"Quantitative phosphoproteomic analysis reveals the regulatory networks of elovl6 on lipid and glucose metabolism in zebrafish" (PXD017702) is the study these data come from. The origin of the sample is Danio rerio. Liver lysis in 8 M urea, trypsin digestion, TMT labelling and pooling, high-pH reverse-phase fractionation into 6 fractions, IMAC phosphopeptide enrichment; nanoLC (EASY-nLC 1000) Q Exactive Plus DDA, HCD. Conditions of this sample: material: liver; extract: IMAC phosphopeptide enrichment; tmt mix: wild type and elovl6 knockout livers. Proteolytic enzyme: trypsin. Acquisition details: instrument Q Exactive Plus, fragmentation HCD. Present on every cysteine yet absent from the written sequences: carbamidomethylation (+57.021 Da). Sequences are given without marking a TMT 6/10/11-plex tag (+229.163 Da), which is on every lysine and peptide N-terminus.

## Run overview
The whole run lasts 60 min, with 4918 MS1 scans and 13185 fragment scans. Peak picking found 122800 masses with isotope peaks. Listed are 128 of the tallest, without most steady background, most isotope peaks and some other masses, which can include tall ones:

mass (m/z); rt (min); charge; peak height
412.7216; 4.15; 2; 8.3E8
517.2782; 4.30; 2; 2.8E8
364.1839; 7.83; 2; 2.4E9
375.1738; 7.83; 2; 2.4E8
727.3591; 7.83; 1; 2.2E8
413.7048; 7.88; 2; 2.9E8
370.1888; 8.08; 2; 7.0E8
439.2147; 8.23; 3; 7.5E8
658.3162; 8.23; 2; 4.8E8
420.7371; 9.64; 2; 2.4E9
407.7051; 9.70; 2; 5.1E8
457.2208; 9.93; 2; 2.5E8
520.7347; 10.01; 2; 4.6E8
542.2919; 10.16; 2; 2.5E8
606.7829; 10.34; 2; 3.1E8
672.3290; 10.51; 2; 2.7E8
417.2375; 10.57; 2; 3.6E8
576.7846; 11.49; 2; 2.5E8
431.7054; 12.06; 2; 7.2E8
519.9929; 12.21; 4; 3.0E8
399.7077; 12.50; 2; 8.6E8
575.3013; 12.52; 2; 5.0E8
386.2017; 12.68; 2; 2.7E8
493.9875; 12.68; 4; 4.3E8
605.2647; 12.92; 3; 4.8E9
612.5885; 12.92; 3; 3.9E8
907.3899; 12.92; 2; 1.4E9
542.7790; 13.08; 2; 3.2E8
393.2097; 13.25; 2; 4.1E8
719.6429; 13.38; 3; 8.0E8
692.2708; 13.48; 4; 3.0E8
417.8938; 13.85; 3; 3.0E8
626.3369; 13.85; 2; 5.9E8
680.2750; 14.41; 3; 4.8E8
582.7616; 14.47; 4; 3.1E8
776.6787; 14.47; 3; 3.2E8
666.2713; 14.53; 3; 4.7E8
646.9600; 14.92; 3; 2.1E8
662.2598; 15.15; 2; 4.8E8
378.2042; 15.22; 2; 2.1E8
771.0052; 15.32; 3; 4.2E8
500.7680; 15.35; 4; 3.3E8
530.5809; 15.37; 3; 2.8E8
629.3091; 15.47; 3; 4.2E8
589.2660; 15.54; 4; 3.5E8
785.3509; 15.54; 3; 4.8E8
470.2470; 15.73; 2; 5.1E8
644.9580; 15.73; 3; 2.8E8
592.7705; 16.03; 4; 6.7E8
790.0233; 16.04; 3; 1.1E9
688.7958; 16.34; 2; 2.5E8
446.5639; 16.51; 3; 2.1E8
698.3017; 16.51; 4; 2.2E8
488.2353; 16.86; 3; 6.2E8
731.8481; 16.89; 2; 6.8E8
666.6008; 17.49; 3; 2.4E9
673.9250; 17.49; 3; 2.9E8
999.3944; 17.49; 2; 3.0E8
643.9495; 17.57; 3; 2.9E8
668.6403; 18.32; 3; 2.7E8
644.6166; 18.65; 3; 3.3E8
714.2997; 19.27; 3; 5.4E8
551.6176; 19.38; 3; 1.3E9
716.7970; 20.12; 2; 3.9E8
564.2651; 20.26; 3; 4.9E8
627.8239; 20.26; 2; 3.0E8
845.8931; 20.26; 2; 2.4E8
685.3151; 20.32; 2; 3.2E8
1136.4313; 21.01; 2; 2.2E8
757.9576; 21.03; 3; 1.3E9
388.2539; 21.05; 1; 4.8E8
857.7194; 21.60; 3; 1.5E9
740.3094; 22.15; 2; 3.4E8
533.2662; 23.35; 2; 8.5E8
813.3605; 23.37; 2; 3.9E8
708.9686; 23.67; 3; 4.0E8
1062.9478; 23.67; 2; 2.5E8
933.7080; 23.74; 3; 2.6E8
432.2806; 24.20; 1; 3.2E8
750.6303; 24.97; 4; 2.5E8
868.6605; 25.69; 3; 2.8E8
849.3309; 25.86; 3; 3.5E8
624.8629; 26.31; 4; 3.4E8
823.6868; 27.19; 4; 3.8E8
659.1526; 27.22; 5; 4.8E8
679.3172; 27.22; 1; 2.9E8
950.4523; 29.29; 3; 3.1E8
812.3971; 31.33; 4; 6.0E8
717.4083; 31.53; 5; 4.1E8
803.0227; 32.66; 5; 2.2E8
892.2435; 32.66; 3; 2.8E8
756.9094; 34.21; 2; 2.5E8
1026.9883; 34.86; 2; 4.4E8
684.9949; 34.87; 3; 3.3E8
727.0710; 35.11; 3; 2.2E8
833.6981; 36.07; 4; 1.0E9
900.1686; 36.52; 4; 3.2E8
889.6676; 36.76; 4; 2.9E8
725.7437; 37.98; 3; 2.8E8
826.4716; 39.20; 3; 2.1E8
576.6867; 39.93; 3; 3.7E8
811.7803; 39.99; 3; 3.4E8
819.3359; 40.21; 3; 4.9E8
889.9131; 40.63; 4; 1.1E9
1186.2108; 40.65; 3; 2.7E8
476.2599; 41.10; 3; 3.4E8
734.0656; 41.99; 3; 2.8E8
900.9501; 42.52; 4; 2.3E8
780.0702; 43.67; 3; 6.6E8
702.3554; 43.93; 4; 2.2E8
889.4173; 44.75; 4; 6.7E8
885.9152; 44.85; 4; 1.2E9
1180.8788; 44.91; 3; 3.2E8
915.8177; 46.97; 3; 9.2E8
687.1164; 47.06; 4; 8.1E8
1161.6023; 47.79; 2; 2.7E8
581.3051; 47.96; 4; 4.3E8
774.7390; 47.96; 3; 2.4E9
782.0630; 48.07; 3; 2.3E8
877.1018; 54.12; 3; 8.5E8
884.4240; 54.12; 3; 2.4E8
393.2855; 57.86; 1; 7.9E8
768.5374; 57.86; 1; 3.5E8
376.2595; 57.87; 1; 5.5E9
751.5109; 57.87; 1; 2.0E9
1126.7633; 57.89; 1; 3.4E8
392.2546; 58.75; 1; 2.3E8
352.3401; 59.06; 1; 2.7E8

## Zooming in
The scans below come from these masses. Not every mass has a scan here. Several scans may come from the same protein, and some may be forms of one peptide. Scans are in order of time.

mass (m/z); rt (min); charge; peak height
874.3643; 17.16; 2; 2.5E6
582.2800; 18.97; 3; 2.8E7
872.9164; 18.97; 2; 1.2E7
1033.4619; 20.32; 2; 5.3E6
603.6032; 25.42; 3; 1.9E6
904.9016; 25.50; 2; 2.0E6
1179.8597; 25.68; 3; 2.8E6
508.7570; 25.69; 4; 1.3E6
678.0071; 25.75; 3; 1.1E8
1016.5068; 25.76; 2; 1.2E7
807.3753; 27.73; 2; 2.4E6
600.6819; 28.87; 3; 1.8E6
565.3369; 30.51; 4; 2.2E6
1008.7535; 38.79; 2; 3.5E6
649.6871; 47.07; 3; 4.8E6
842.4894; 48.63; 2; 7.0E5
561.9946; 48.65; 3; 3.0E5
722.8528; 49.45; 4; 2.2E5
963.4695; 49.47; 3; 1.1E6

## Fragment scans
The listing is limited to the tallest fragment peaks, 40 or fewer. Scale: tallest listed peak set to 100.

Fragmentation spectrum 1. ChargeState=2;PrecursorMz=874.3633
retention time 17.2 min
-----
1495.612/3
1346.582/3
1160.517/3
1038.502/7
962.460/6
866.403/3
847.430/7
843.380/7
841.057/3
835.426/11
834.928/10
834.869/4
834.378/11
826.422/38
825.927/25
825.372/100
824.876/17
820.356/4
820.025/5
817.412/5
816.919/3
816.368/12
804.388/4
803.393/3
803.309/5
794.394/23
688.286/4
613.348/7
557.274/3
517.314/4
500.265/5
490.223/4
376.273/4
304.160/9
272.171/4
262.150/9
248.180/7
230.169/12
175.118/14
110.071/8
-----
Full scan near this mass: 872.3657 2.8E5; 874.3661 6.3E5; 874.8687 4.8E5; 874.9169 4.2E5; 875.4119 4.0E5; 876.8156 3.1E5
Ions assigned: [(175.118, "y1"), (230.169, "cleaved tag"), (304.160, "y2"), (490.223, "y4"), (517.314, "b3"), (688.286, "y6-H3PO4"), (803.309, "y7-H3PO4"), (825.372, "parent-H3PO4²⁺"), (847.430, "b7"), (962.460, "b8"), (1160.517, "b10-H3PO4"), (1346.582, "b12-H3PO4")]
Best hit: SSISAGDDS[+79.9663]EGEER
Probability correct: 90%
Lower-ranked matches: none
Protein: a variant or close relative of Uncharacterized protein LOC321250 isoform 1 (wu:fj98c11, A0AB13A8P0)

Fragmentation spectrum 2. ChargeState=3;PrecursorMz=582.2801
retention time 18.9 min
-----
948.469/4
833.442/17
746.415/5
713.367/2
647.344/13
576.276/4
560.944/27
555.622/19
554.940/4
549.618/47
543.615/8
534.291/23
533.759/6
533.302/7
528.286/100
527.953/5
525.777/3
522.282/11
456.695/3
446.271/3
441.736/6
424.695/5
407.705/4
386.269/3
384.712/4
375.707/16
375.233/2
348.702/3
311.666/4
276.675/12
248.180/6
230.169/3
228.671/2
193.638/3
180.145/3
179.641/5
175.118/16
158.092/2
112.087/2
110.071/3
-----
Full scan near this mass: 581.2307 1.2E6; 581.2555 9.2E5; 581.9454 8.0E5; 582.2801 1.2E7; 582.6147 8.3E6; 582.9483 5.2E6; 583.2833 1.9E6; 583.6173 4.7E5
Ions assigned: [(112.087, "imm. R-NH3"), (158.092, "y1-NH3"), (175.118, "y1"), (193.638, "b1²⁺"), (230.169, "cleaved tag"), (276.675, "b3-H3PO4²⁺"), (375.233, "y3"), (386.269, "b1"), (407.705, "b5-H3PO4²⁺"), (446.271, "y4"), (456.695, "b5²⁺"), (533.302, "y5"), (549.618, "parent-H3PO4³⁺"), (560.944, "parent-CH4SO³⁺"), (576.276, "parent-H2O³⁺"), (647.344, "y6"), (746.415, "y7"), (833.442, "y8"), (948.469, "y9")]
Best hit: RPS[+79.9663]M[+15.9949]DSVNSASLR
Probability correct: 99%
Lower-ranked matches: none
Protein: Pleckstrin homology-like domain family B member 1 isoform X1 (phldb1b, A0AC58HCC6)

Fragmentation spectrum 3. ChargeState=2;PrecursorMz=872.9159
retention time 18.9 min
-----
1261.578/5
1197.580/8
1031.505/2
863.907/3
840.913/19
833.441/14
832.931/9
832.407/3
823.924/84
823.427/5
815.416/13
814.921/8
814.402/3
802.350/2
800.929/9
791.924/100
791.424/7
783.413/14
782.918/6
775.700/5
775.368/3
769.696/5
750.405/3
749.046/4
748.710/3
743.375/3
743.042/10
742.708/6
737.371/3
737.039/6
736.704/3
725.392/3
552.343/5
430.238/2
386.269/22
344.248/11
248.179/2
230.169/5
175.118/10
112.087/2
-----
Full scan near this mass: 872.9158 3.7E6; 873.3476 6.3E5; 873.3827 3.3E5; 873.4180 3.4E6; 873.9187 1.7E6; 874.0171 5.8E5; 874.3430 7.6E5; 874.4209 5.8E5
The same neutral mass as scan 2, at another charge and at about the same time. Shared peaks include that scan's b1, y1 and y8.
Ions assigned: [(112.087, "imm. R-NH3"), (175.118, "y1"), (230.169, "cleaved tag"), (386.269, "b1"), (552.343, "b3-H3PO4"), (814.402, "b5-H3PO4"), (823.924, "parent-H3PO4²⁺"), (833.441, "y8"), (840.913, "parent-CH4SO²⁺"), (863.907, "parent-H2O²⁺"), (1031.505, "y10-CH4SO"), (1261.578, "y12-H3PO4")]
Best hit: RPS[+79.9663]M[+15.9949]DSVNSASLR
Probability correct: 85%
Lower-ranked matches: none
Protein: Pleckstrin homology-like domain family B member 1 isoform X1 (phldb1b, A0AC58HCC6)

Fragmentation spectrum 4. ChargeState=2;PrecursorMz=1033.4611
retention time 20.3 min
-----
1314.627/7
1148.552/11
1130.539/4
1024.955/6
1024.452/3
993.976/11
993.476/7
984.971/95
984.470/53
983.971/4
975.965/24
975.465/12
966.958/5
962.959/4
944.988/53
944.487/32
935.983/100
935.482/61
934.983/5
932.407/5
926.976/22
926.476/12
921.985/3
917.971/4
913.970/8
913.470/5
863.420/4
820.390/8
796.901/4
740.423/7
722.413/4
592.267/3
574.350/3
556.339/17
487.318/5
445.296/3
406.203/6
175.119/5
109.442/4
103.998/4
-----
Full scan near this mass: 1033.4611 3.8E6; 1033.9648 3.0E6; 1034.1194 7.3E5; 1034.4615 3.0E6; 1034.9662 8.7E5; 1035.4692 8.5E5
Ions assigned: [(175.119, "y1"), (406.203, "y4"), (487.318, "b2"), (556.339, "b3-H3PO4"), (592.267, "y6"), (820.390, "b5-H3PO4"), (863.420, "y9"), (984.470, "parent-H3PO4²⁺"), (984.971, "parent-H3PO4²⁺ iso1"), (1024.452, "parent-H2O²⁺"), (1024.955, "parent-NH3²⁺"), (1130.539, "y12-H2O"), (1148.552, "y12"), (1314.627, "y14-H3PO4")]
Best hit: TRS[+79.9663]PS[+79.9663]PTSGLTGESSGR
Probability correct: 75%
Lower-ranked matches: TRS[+79.9663]PSPTS[+79.9663]GLTGESSGR - 5%
Protein: Pleckstrin homology-like domain family B member 1 isoform X1 (phldb1b, A0AC58HCC6)

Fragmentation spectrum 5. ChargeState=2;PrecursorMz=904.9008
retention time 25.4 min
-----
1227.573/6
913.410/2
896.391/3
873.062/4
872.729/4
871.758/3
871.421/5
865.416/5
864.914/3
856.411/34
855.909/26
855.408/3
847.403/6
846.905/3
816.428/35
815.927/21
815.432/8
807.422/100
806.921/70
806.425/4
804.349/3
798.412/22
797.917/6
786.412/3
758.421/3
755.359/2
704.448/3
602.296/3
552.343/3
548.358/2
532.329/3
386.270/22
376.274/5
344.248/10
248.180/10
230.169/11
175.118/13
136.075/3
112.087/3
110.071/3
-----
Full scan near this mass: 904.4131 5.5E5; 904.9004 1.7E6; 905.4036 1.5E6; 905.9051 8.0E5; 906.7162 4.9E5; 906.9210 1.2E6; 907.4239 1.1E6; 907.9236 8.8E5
Ions assigned: [(112.087, "imm. R-NH3"), (175.118, "y1"), (230.169, "cleaved tag"), (386.270, "b1"), (552.343, "b3-H3PO4"), (798.412, "b5-H3PO4"), (815.432, "y8-H3PO4"), (855.909, "parent-H3PO4²⁺"), (856.411, "parent-H3PO4²⁺ iso1"), (896.391, "b5"), (913.410, "y8")]
Best hit: RPS[+79.9663]MDSVNS[+79.9663]ASLR
Probability correct: 30%
Lower-ranked matches: RPS[+79.9663]MDS[+79.9663]VNSASLR - 30%; RPS[+79.9663]MDSVNSAS[+79.9663]LR - 25%
Protein: Pleckstrin homology-like domain family B member 1 isoform X1 (phldb1b, A0AC58HCC6)

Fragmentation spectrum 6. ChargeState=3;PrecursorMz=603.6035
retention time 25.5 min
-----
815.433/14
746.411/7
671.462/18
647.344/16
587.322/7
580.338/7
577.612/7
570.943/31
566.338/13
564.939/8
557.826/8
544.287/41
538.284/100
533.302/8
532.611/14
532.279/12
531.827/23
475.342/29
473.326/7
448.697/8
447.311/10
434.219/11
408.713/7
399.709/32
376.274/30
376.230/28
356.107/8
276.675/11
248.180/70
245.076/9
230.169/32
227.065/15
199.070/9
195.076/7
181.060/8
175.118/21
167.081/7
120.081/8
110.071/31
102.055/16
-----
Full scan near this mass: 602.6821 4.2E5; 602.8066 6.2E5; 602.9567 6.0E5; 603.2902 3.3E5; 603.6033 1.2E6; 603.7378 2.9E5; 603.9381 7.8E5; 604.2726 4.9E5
Against scan 2, the neutral mass is about 63.97 Da heavier. Shared peaks include scan 2's y1, y5, y6 and y7.
Ions assigned: [(175.118, "y1"), (230.169, "cleaved tag"), (276.675, "b3-H3PO4²⁺"), (399.709, "b5-H3PO4²⁺"), (448.697, "b5²⁺"), (533.302, "y5"), (570.943, "parent-H3PO4³⁺"), (647.344, "y6"), (746.411, "y7"), (815.433, "y8-H3PO4")]
Best hit: RPS[+79.9663]MDS[+79.9663]VNSASLR
Probability correct: 99%
Lower-ranked matches: none
Protein: Pleckstrin homology-like domain family B member 1 isoform X1 (phldb1b, A0AC58HCC6)

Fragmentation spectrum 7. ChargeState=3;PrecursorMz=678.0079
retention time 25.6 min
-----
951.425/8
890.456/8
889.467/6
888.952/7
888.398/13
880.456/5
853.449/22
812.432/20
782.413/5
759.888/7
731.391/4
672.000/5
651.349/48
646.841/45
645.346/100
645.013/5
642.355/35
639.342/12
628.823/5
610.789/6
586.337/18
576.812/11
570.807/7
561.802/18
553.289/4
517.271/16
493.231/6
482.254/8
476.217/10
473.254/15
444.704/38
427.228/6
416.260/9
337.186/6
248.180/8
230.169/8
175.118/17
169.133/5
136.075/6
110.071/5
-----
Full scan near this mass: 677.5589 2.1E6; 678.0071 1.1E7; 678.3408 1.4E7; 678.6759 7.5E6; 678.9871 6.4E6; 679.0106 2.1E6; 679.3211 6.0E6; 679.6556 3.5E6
Ions assigned: [(175.118, "y1"), (230.169, "cleaved tag"), (416.260, "y3"), (473.254, "b2"), (561.802, "y10-H3PO4²⁺"), (576.812, "b8²⁺"), (586.337, "b3"), (610.789, "y10²⁺"), (642.355, "y5"), (645.346, "parent-H3PO4³⁺"), (646.841, "b10-H3PO4²⁺"), (672.000, "parent-H2O³⁺"), (731.391, "y13-H3PO4²⁺"), (759.888, "b12-H3PO4²⁺"), (782.413, "y7-H3PO4"), (812.432, "b5"), (880.456, "b14-H3PO4²⁺")]
Best hit: NELPEPSRAS[+79.9663]PELQR
Probability correct: 98%
Lower-ranked matches: none
Protein: Uncharacterized protein crybg2 isoform X1 (crybg2, A0A8M3AL91)

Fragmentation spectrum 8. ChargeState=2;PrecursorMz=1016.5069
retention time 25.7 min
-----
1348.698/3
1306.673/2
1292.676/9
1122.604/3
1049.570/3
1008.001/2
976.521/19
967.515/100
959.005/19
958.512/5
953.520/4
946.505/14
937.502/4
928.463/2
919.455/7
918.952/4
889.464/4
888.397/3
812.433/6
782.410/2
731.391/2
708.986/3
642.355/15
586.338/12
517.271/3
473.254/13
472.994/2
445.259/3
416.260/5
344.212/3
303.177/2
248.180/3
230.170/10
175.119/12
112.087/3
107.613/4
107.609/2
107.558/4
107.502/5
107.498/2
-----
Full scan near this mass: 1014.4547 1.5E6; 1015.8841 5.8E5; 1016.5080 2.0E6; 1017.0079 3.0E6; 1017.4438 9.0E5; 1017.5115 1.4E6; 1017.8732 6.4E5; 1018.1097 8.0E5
The same neutral mass as scan 7, at another charge and at about the same time. The peaks in common include that scan's b2, b3, b5, y1, y3 and y5.
Ions assigned: [(112.087, "imm. R-NH3"), (175.119, "y1"), (230.170, "cleaved tag"), (303.177, "y2"), (344.212, "b1"), (416.260, "y3"), (445.259, "a2"), (473.254, "b2"), (586.338, "b3"), (642.355, "y5"), (731.391, "y13-H3PO4²⁺"), (782.410, "y7-H3PO4"), (812.433, "b5"), (967.515, "parent-H3PO4²⁺"), (1122.604, "y10-H3PO4"), (1292.676, "b10-H3PO4"), (1348.698, "y12-H3PO4")]
Best hit: NELPEPSRAS[+79.9663]PELQR
Probability correct: 95%
Lower-ranked matches: none
Protein: Uncharacterized protein crybg2 isoform X1 (crybg2, A0A8M3AL91)

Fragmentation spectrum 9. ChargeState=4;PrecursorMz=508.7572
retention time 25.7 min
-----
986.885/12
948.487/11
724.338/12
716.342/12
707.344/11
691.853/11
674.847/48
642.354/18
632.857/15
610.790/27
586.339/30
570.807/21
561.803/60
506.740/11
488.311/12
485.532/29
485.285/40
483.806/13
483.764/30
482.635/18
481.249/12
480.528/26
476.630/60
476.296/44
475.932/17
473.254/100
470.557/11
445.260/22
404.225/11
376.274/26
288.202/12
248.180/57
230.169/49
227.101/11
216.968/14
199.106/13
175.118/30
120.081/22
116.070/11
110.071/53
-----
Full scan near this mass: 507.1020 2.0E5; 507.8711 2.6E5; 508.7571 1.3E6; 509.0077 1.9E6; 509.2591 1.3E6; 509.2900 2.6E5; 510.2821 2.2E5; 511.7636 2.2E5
Same neutral mass as scan 8, in a different charge state and at about the same time. Recurring here: scan 8's b2, b3, y1 and y5.
Ions assigned: [(175.118, "y1"), (230.169, "cleaved tag"), (445.260, "a2"), (473.254, "b2"), (561.803, "y10-H3PO4²⁺"), (586.339, "b3"), (610.790, "y10²⁺"), (642.354, "y5"), (674.847, "y12-H3PO4²⁺")]
Best hit: NELPEPSRAS[+79.9663]PELQR
Probability correct: 75%
Lower-ranked matches: NELPEPS[+79.9663]RASPELQR - 15%
Protein: Uncharacterized protein crybg2 isoform X1 (crybg2, A0A8M3AL91)

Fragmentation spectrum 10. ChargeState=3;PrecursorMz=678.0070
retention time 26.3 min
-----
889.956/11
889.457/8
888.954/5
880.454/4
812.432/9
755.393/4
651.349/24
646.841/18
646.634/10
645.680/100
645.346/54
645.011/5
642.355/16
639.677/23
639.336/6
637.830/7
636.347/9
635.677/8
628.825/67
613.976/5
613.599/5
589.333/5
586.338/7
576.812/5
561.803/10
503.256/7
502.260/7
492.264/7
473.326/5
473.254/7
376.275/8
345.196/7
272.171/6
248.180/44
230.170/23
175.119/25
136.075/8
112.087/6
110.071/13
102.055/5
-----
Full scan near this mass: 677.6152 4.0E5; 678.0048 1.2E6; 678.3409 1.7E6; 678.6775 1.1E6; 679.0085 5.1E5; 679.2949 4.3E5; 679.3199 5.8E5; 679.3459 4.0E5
Same neutral mass as scan 8, in a different charge state. Recurring here: that scan's b2, b3, b5, y1 and y5.
Ions assigned: [(102.055, "imm. E"), (112.087, "imm. R-NH3"), (175.119, "y1"), (230.170, "cleaved tag"), (473.254, "b2"), (561.803, "y10-H3PO4²⁺"), (576.812, "b8²⁺"), (586.338, "b3"), (642.355, "y5"), (645.346, "parent-H3PO4³⁺"), (645.680, "parent-H3PO4³⁺ iso1"), (646.841, "b10-H3PO4²⁺"), (812.432, "b5"), (880.454, "b14-H3PO4²⁺")]
Best hit: NELPEPSRAS[+79.9663]PELQR
Probability correct: 85%
Lower-ranked matches: none
Protein: Uncharacterized protein crybg2 isoform X1 (crybg2, A0A8M3AL91)

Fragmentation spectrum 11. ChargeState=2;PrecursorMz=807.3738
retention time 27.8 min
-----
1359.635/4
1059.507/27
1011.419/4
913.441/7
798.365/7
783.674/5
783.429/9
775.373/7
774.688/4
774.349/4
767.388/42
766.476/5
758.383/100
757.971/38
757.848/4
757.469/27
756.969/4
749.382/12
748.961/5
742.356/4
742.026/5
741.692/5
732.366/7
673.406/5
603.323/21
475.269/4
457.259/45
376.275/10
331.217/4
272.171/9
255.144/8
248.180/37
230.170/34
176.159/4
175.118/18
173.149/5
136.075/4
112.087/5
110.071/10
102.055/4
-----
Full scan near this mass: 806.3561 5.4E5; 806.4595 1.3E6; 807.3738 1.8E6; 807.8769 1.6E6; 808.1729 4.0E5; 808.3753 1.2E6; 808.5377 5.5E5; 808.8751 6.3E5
Ions assigned: [(102.055, "imm. E"), (112.087, "imm. R-NH3"), (175.118, "y1"), (230.170, "cleaved tag"), (255.144, "y2-NH3"), (272.171, "y2"), (331.217, "b1"), (457.259, "b3-H3PO4"), (603.323, "y5"), (732.366, "y6"), (758.383, "parent-H3PO4²⁺"), (798.365, "parent-H2O²⁺"), (913.441, "b7-H3PO4"), (1011.419, "b7"), (1059.507, "y9")]
Best hit: TGS[+79.9663]PTEEPFSPR
Probability correct: 98%
Lower-ranked matches: none
Protein: Pleckstrin homology-like domain family B member 1 isoform X1 (phldb1b, A0AC58HCC6)

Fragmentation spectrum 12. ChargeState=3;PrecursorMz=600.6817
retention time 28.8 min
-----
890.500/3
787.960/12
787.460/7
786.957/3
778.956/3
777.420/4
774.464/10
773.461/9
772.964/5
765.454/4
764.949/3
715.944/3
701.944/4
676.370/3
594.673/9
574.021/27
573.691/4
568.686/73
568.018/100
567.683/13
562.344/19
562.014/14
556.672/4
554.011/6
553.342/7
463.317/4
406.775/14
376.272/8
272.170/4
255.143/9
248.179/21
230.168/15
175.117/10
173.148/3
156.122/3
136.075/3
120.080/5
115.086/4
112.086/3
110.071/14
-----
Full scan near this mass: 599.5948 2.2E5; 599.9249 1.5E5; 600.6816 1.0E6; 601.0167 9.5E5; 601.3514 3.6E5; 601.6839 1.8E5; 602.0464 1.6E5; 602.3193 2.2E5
Ions assigned: [(112.086, "imm. R-NH3"), (120.080, "imm. F"), (175.117, "y1"), (230.168, "cleaved tag"), (255.143, "y2-NH3"), (272.170, "y2"), (406.775, "b3-H3PO4²⁺"), (463.317, "b4-H3PO4²⁺"), (568.018, "parent-H3PO4³⁺"), (594.673, "parent-H2O³⁺"), (676.370, "y6"), (715.944, "b9-H3PO4²⁺"), (777.420, "y7"), (890.500, "y8")]
Best hit: RKS[+79.9663]LTFTGVPR
Probability correct: 99%
Lower-ranked matches: none
Protein: Ras association domain-containing protein 8 isoform X1 (rassf8a, A0AC58IYS3)

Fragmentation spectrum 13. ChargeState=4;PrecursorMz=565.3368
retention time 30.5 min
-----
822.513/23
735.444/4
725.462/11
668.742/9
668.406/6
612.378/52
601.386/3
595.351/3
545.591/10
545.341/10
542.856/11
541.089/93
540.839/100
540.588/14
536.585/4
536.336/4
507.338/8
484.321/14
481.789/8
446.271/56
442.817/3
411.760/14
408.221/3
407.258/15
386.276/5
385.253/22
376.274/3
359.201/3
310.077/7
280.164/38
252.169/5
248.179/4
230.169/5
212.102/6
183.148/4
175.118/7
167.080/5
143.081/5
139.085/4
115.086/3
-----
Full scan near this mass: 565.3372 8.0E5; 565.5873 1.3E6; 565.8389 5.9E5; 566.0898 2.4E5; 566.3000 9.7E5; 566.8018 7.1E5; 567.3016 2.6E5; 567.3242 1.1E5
Ions assigned: [(175.118, "y1"), (230.169, "cleaved tag"), (359.201, "y3"), (386.276, "b3²⁺"), (407.258, "y5²⁺"), (442.817, "b4²⁺"), (507.338, "b5²⁺"), (540.839, "parent-H3PO4⁴⁺"), (541.089, "parent-H3PO4⁴⁺ iso1"), (542.856, "b6²⁺")]
Best hit: KALLEAPPS[+79.9663]PKPSR
Probability correct: 99%
Lower-ranked matches: none
Protein: Pleckstrin homology-like domain family B member 1 isoform X1 (phldb1b, A0AC58HCC6)

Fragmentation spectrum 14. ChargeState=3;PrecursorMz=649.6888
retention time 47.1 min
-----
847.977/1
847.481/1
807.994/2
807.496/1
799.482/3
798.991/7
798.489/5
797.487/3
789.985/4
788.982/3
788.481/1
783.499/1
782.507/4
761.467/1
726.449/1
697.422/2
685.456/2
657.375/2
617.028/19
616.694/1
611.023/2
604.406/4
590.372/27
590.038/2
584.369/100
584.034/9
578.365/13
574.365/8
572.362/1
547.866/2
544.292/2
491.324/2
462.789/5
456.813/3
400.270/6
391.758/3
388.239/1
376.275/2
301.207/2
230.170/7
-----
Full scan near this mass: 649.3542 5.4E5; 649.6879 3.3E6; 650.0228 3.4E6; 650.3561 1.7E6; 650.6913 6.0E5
Ions assigned: [(230.170, "cleaved tag"), (301.207, "b1"), (376.275, "y1"), (388.239, "b2"), (391.758, "y5-NH3²⁺"), (400.270, "y5²⁺"), (456.813, "y6²⁺"), (491.324, "y7-H3PO4²⁺"), (544.292, "b4-H3PO4"), (547.866, "y8-H3PO4²⁺"), (604.406, "y9-H3PO4²⁺"), (617.028, "parent-H3PO4³⁺"), (657.375, "b5-H3PO4"), (685.456, "y4-NH3"), (782.507, "y5-NH3")]
Best hit: ASSS[+79.9663]LLS[+79.9663]LPGLRK
Probability correct: 50%
Lower-ranked matches: ASS[+79.9663]SLLS[+79.9663]LPGLRK - 45%
Protein: TBC1 domain family member 10B isoform 1 (tbc1d10b, A0AB13A9A4)

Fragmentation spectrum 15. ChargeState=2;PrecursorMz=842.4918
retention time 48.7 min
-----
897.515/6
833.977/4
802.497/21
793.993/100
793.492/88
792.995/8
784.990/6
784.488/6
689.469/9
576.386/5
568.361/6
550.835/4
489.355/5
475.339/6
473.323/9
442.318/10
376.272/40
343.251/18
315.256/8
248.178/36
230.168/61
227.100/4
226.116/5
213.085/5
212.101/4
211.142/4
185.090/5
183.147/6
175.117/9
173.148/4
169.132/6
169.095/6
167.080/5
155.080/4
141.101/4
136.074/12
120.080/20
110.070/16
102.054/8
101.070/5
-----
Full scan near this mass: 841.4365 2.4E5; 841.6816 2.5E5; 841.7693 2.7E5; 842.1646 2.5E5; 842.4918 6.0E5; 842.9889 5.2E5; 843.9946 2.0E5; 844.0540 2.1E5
Ions assigned: [(230.168, "cleaved tag"), (315.256, "a1"), (343.251, "b1"), (376.272, "y1"), (442.318, "b2"), (475.339, "y2"), (568.361, "b4-H3PO4"), (576.386, "y3"), (689.469, "y4"), (793.492, "parent-H3PO4²⁺"), (793.993, "parent-H3PO4²⁺ iso1"), (897.515, "b7-H3PO4")]
Best hit: LVGS[+79.9663]LTDLTVK
Probability correct: 90%
Lower-ranked matches: LVGSLT[+79.9663]DLTVK - 10%
Protein: Spermatogenesis-associated 13 (spata13, A0A8M2B9P0)

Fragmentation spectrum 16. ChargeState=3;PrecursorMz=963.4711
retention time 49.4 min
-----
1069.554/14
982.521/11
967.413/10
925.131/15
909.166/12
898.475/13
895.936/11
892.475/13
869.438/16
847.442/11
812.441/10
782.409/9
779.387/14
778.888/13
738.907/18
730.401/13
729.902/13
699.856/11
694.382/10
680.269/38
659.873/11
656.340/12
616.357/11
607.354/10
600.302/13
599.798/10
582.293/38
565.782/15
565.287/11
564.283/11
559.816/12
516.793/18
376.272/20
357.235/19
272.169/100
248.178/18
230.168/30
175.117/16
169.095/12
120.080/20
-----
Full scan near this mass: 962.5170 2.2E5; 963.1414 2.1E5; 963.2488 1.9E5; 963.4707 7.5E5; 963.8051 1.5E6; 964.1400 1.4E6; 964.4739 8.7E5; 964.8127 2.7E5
Ions assigned: [(120.080, "imm. F"), (175.117, "y1"), (230.168, "cleaved tag"), (272.169, "y2"), (357.235, "b3-H3PO4²⁺"), (559.816, "b7-H3PO4²⁺"), (565.287, "b6²⁺"), (582.293, "y6-H3PO4"), (599.798, "b7-H2O²⁺"), (600.302, "b7-H2O²⁺ iso1"), (616.357, "b8-H3PO4²⁺"), (656.340, "b8-H2O²⁺"), (659.873, "b9-H3PO4²⁺"), (680.269, "y6"), (699.856, "b9-H2O²⁺"), (738.907, "b11-H3PO4²⁺"), (778.888, "b11-H2O²⁺"), (779.387, "b11-NH3²⁺"), (782.409, "y8-H3PO4"), (812.441, "b12-H3PO4²⁺"), (869.438, "y9-H3PO4"), (895.936, "b13-H2O²⁺"), (967.413, "y9"), (982.521, "y10-H3PO4"), (1069.554, "y11-H3PO4")]
Best hit: KGS[+79.9663]FGNSLSSAFSLSSLPGSS[+79.9663]PR
Probability correct: 90%
Lower-ranked matches: KGS[+79.9663]FGNSLSSAFSLSSLPGS[+79.9663]SPR - 5%
Protein: Pleckstrin homology-like domain family B member 1 isoform X1 (phldb1b, A0AC58HCC6)

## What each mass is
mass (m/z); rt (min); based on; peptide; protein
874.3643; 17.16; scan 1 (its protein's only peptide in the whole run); SSISAGDDS[+79.9663]EGEER; a variant or close relative of wu:fj98c11 (rests on one peptide)
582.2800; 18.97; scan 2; RPS[+79.9663]M[+15.9949]DSVNSASLR; phldb1b
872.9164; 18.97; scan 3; RPS[+79.9663]M[+15.9949]DSVNSASLR; phldb1b
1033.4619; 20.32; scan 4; TRS[+79.9663]PS[+79.9663]PTSGLTGESSGR (site uncertain); phldb1b
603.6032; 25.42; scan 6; RPS[+79.9663]MDS[+79.9663]VNSASLR; phldb1b
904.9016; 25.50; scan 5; RPS[+79.9663]MDSVNS[+79.9663]ASLR (site uncertain); phldb1b
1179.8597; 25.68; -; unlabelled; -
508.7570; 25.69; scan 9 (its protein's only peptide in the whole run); NELPEPSRAS[+79.9663]PELQR (site uncertain); crybg2 (rests on one peptide)
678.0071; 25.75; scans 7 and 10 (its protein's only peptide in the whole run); NELPEPSRAS[+79.9663]PELQR; crybg2 (rests on one peptide)
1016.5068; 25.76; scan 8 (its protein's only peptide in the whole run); NELPEPSRAS[+79.9663]PELQR; crybg2 (rests on one peptide)
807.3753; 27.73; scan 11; TGS[+79.9663]PTEEPFSPR; phldb1b
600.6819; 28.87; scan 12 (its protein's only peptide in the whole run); RKS[+79.9663]LTFTGVPR; rassf8a (rests on one peptide)
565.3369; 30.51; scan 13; KALLEAPPS[+79.9663]PKPSR; phldb1b
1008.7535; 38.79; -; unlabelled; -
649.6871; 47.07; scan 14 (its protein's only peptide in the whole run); ASSS[+79.9663]LLS[+79.9663]LPGLRK (site uncertain); tbc1d10b (rests on one peptide)
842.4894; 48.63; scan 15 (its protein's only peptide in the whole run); LVGS[+79.9663]LTDLTVK (site uncertain); spata13 (rests on one peptide)
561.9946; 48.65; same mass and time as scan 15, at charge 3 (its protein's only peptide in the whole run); LVGS[+79.9663]LTDLTVK (site uncertain); spata13 (rests on one peptide)
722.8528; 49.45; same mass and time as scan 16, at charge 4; KGS[+79.9663]FGNSLSSAFSLSSLPGSS[+79.9663]PR (site uncertain); phldb1b
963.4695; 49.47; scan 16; KGS[+79.9663]FGNSLSSAFSLSSLPGSS[+79.9663]PR (site uncertain); phldb1b

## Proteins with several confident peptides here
- Scans 2, 3, 4, 5, 6, 11, 13 and 16: 5 peptides of Pleckstrin homology-like domain family B member 1 isoform X1 (phldb1b, A0AC58HCC6). These scans cover residues 372-385, 578-589, 593-632 and 735-747 of its 1595 residues.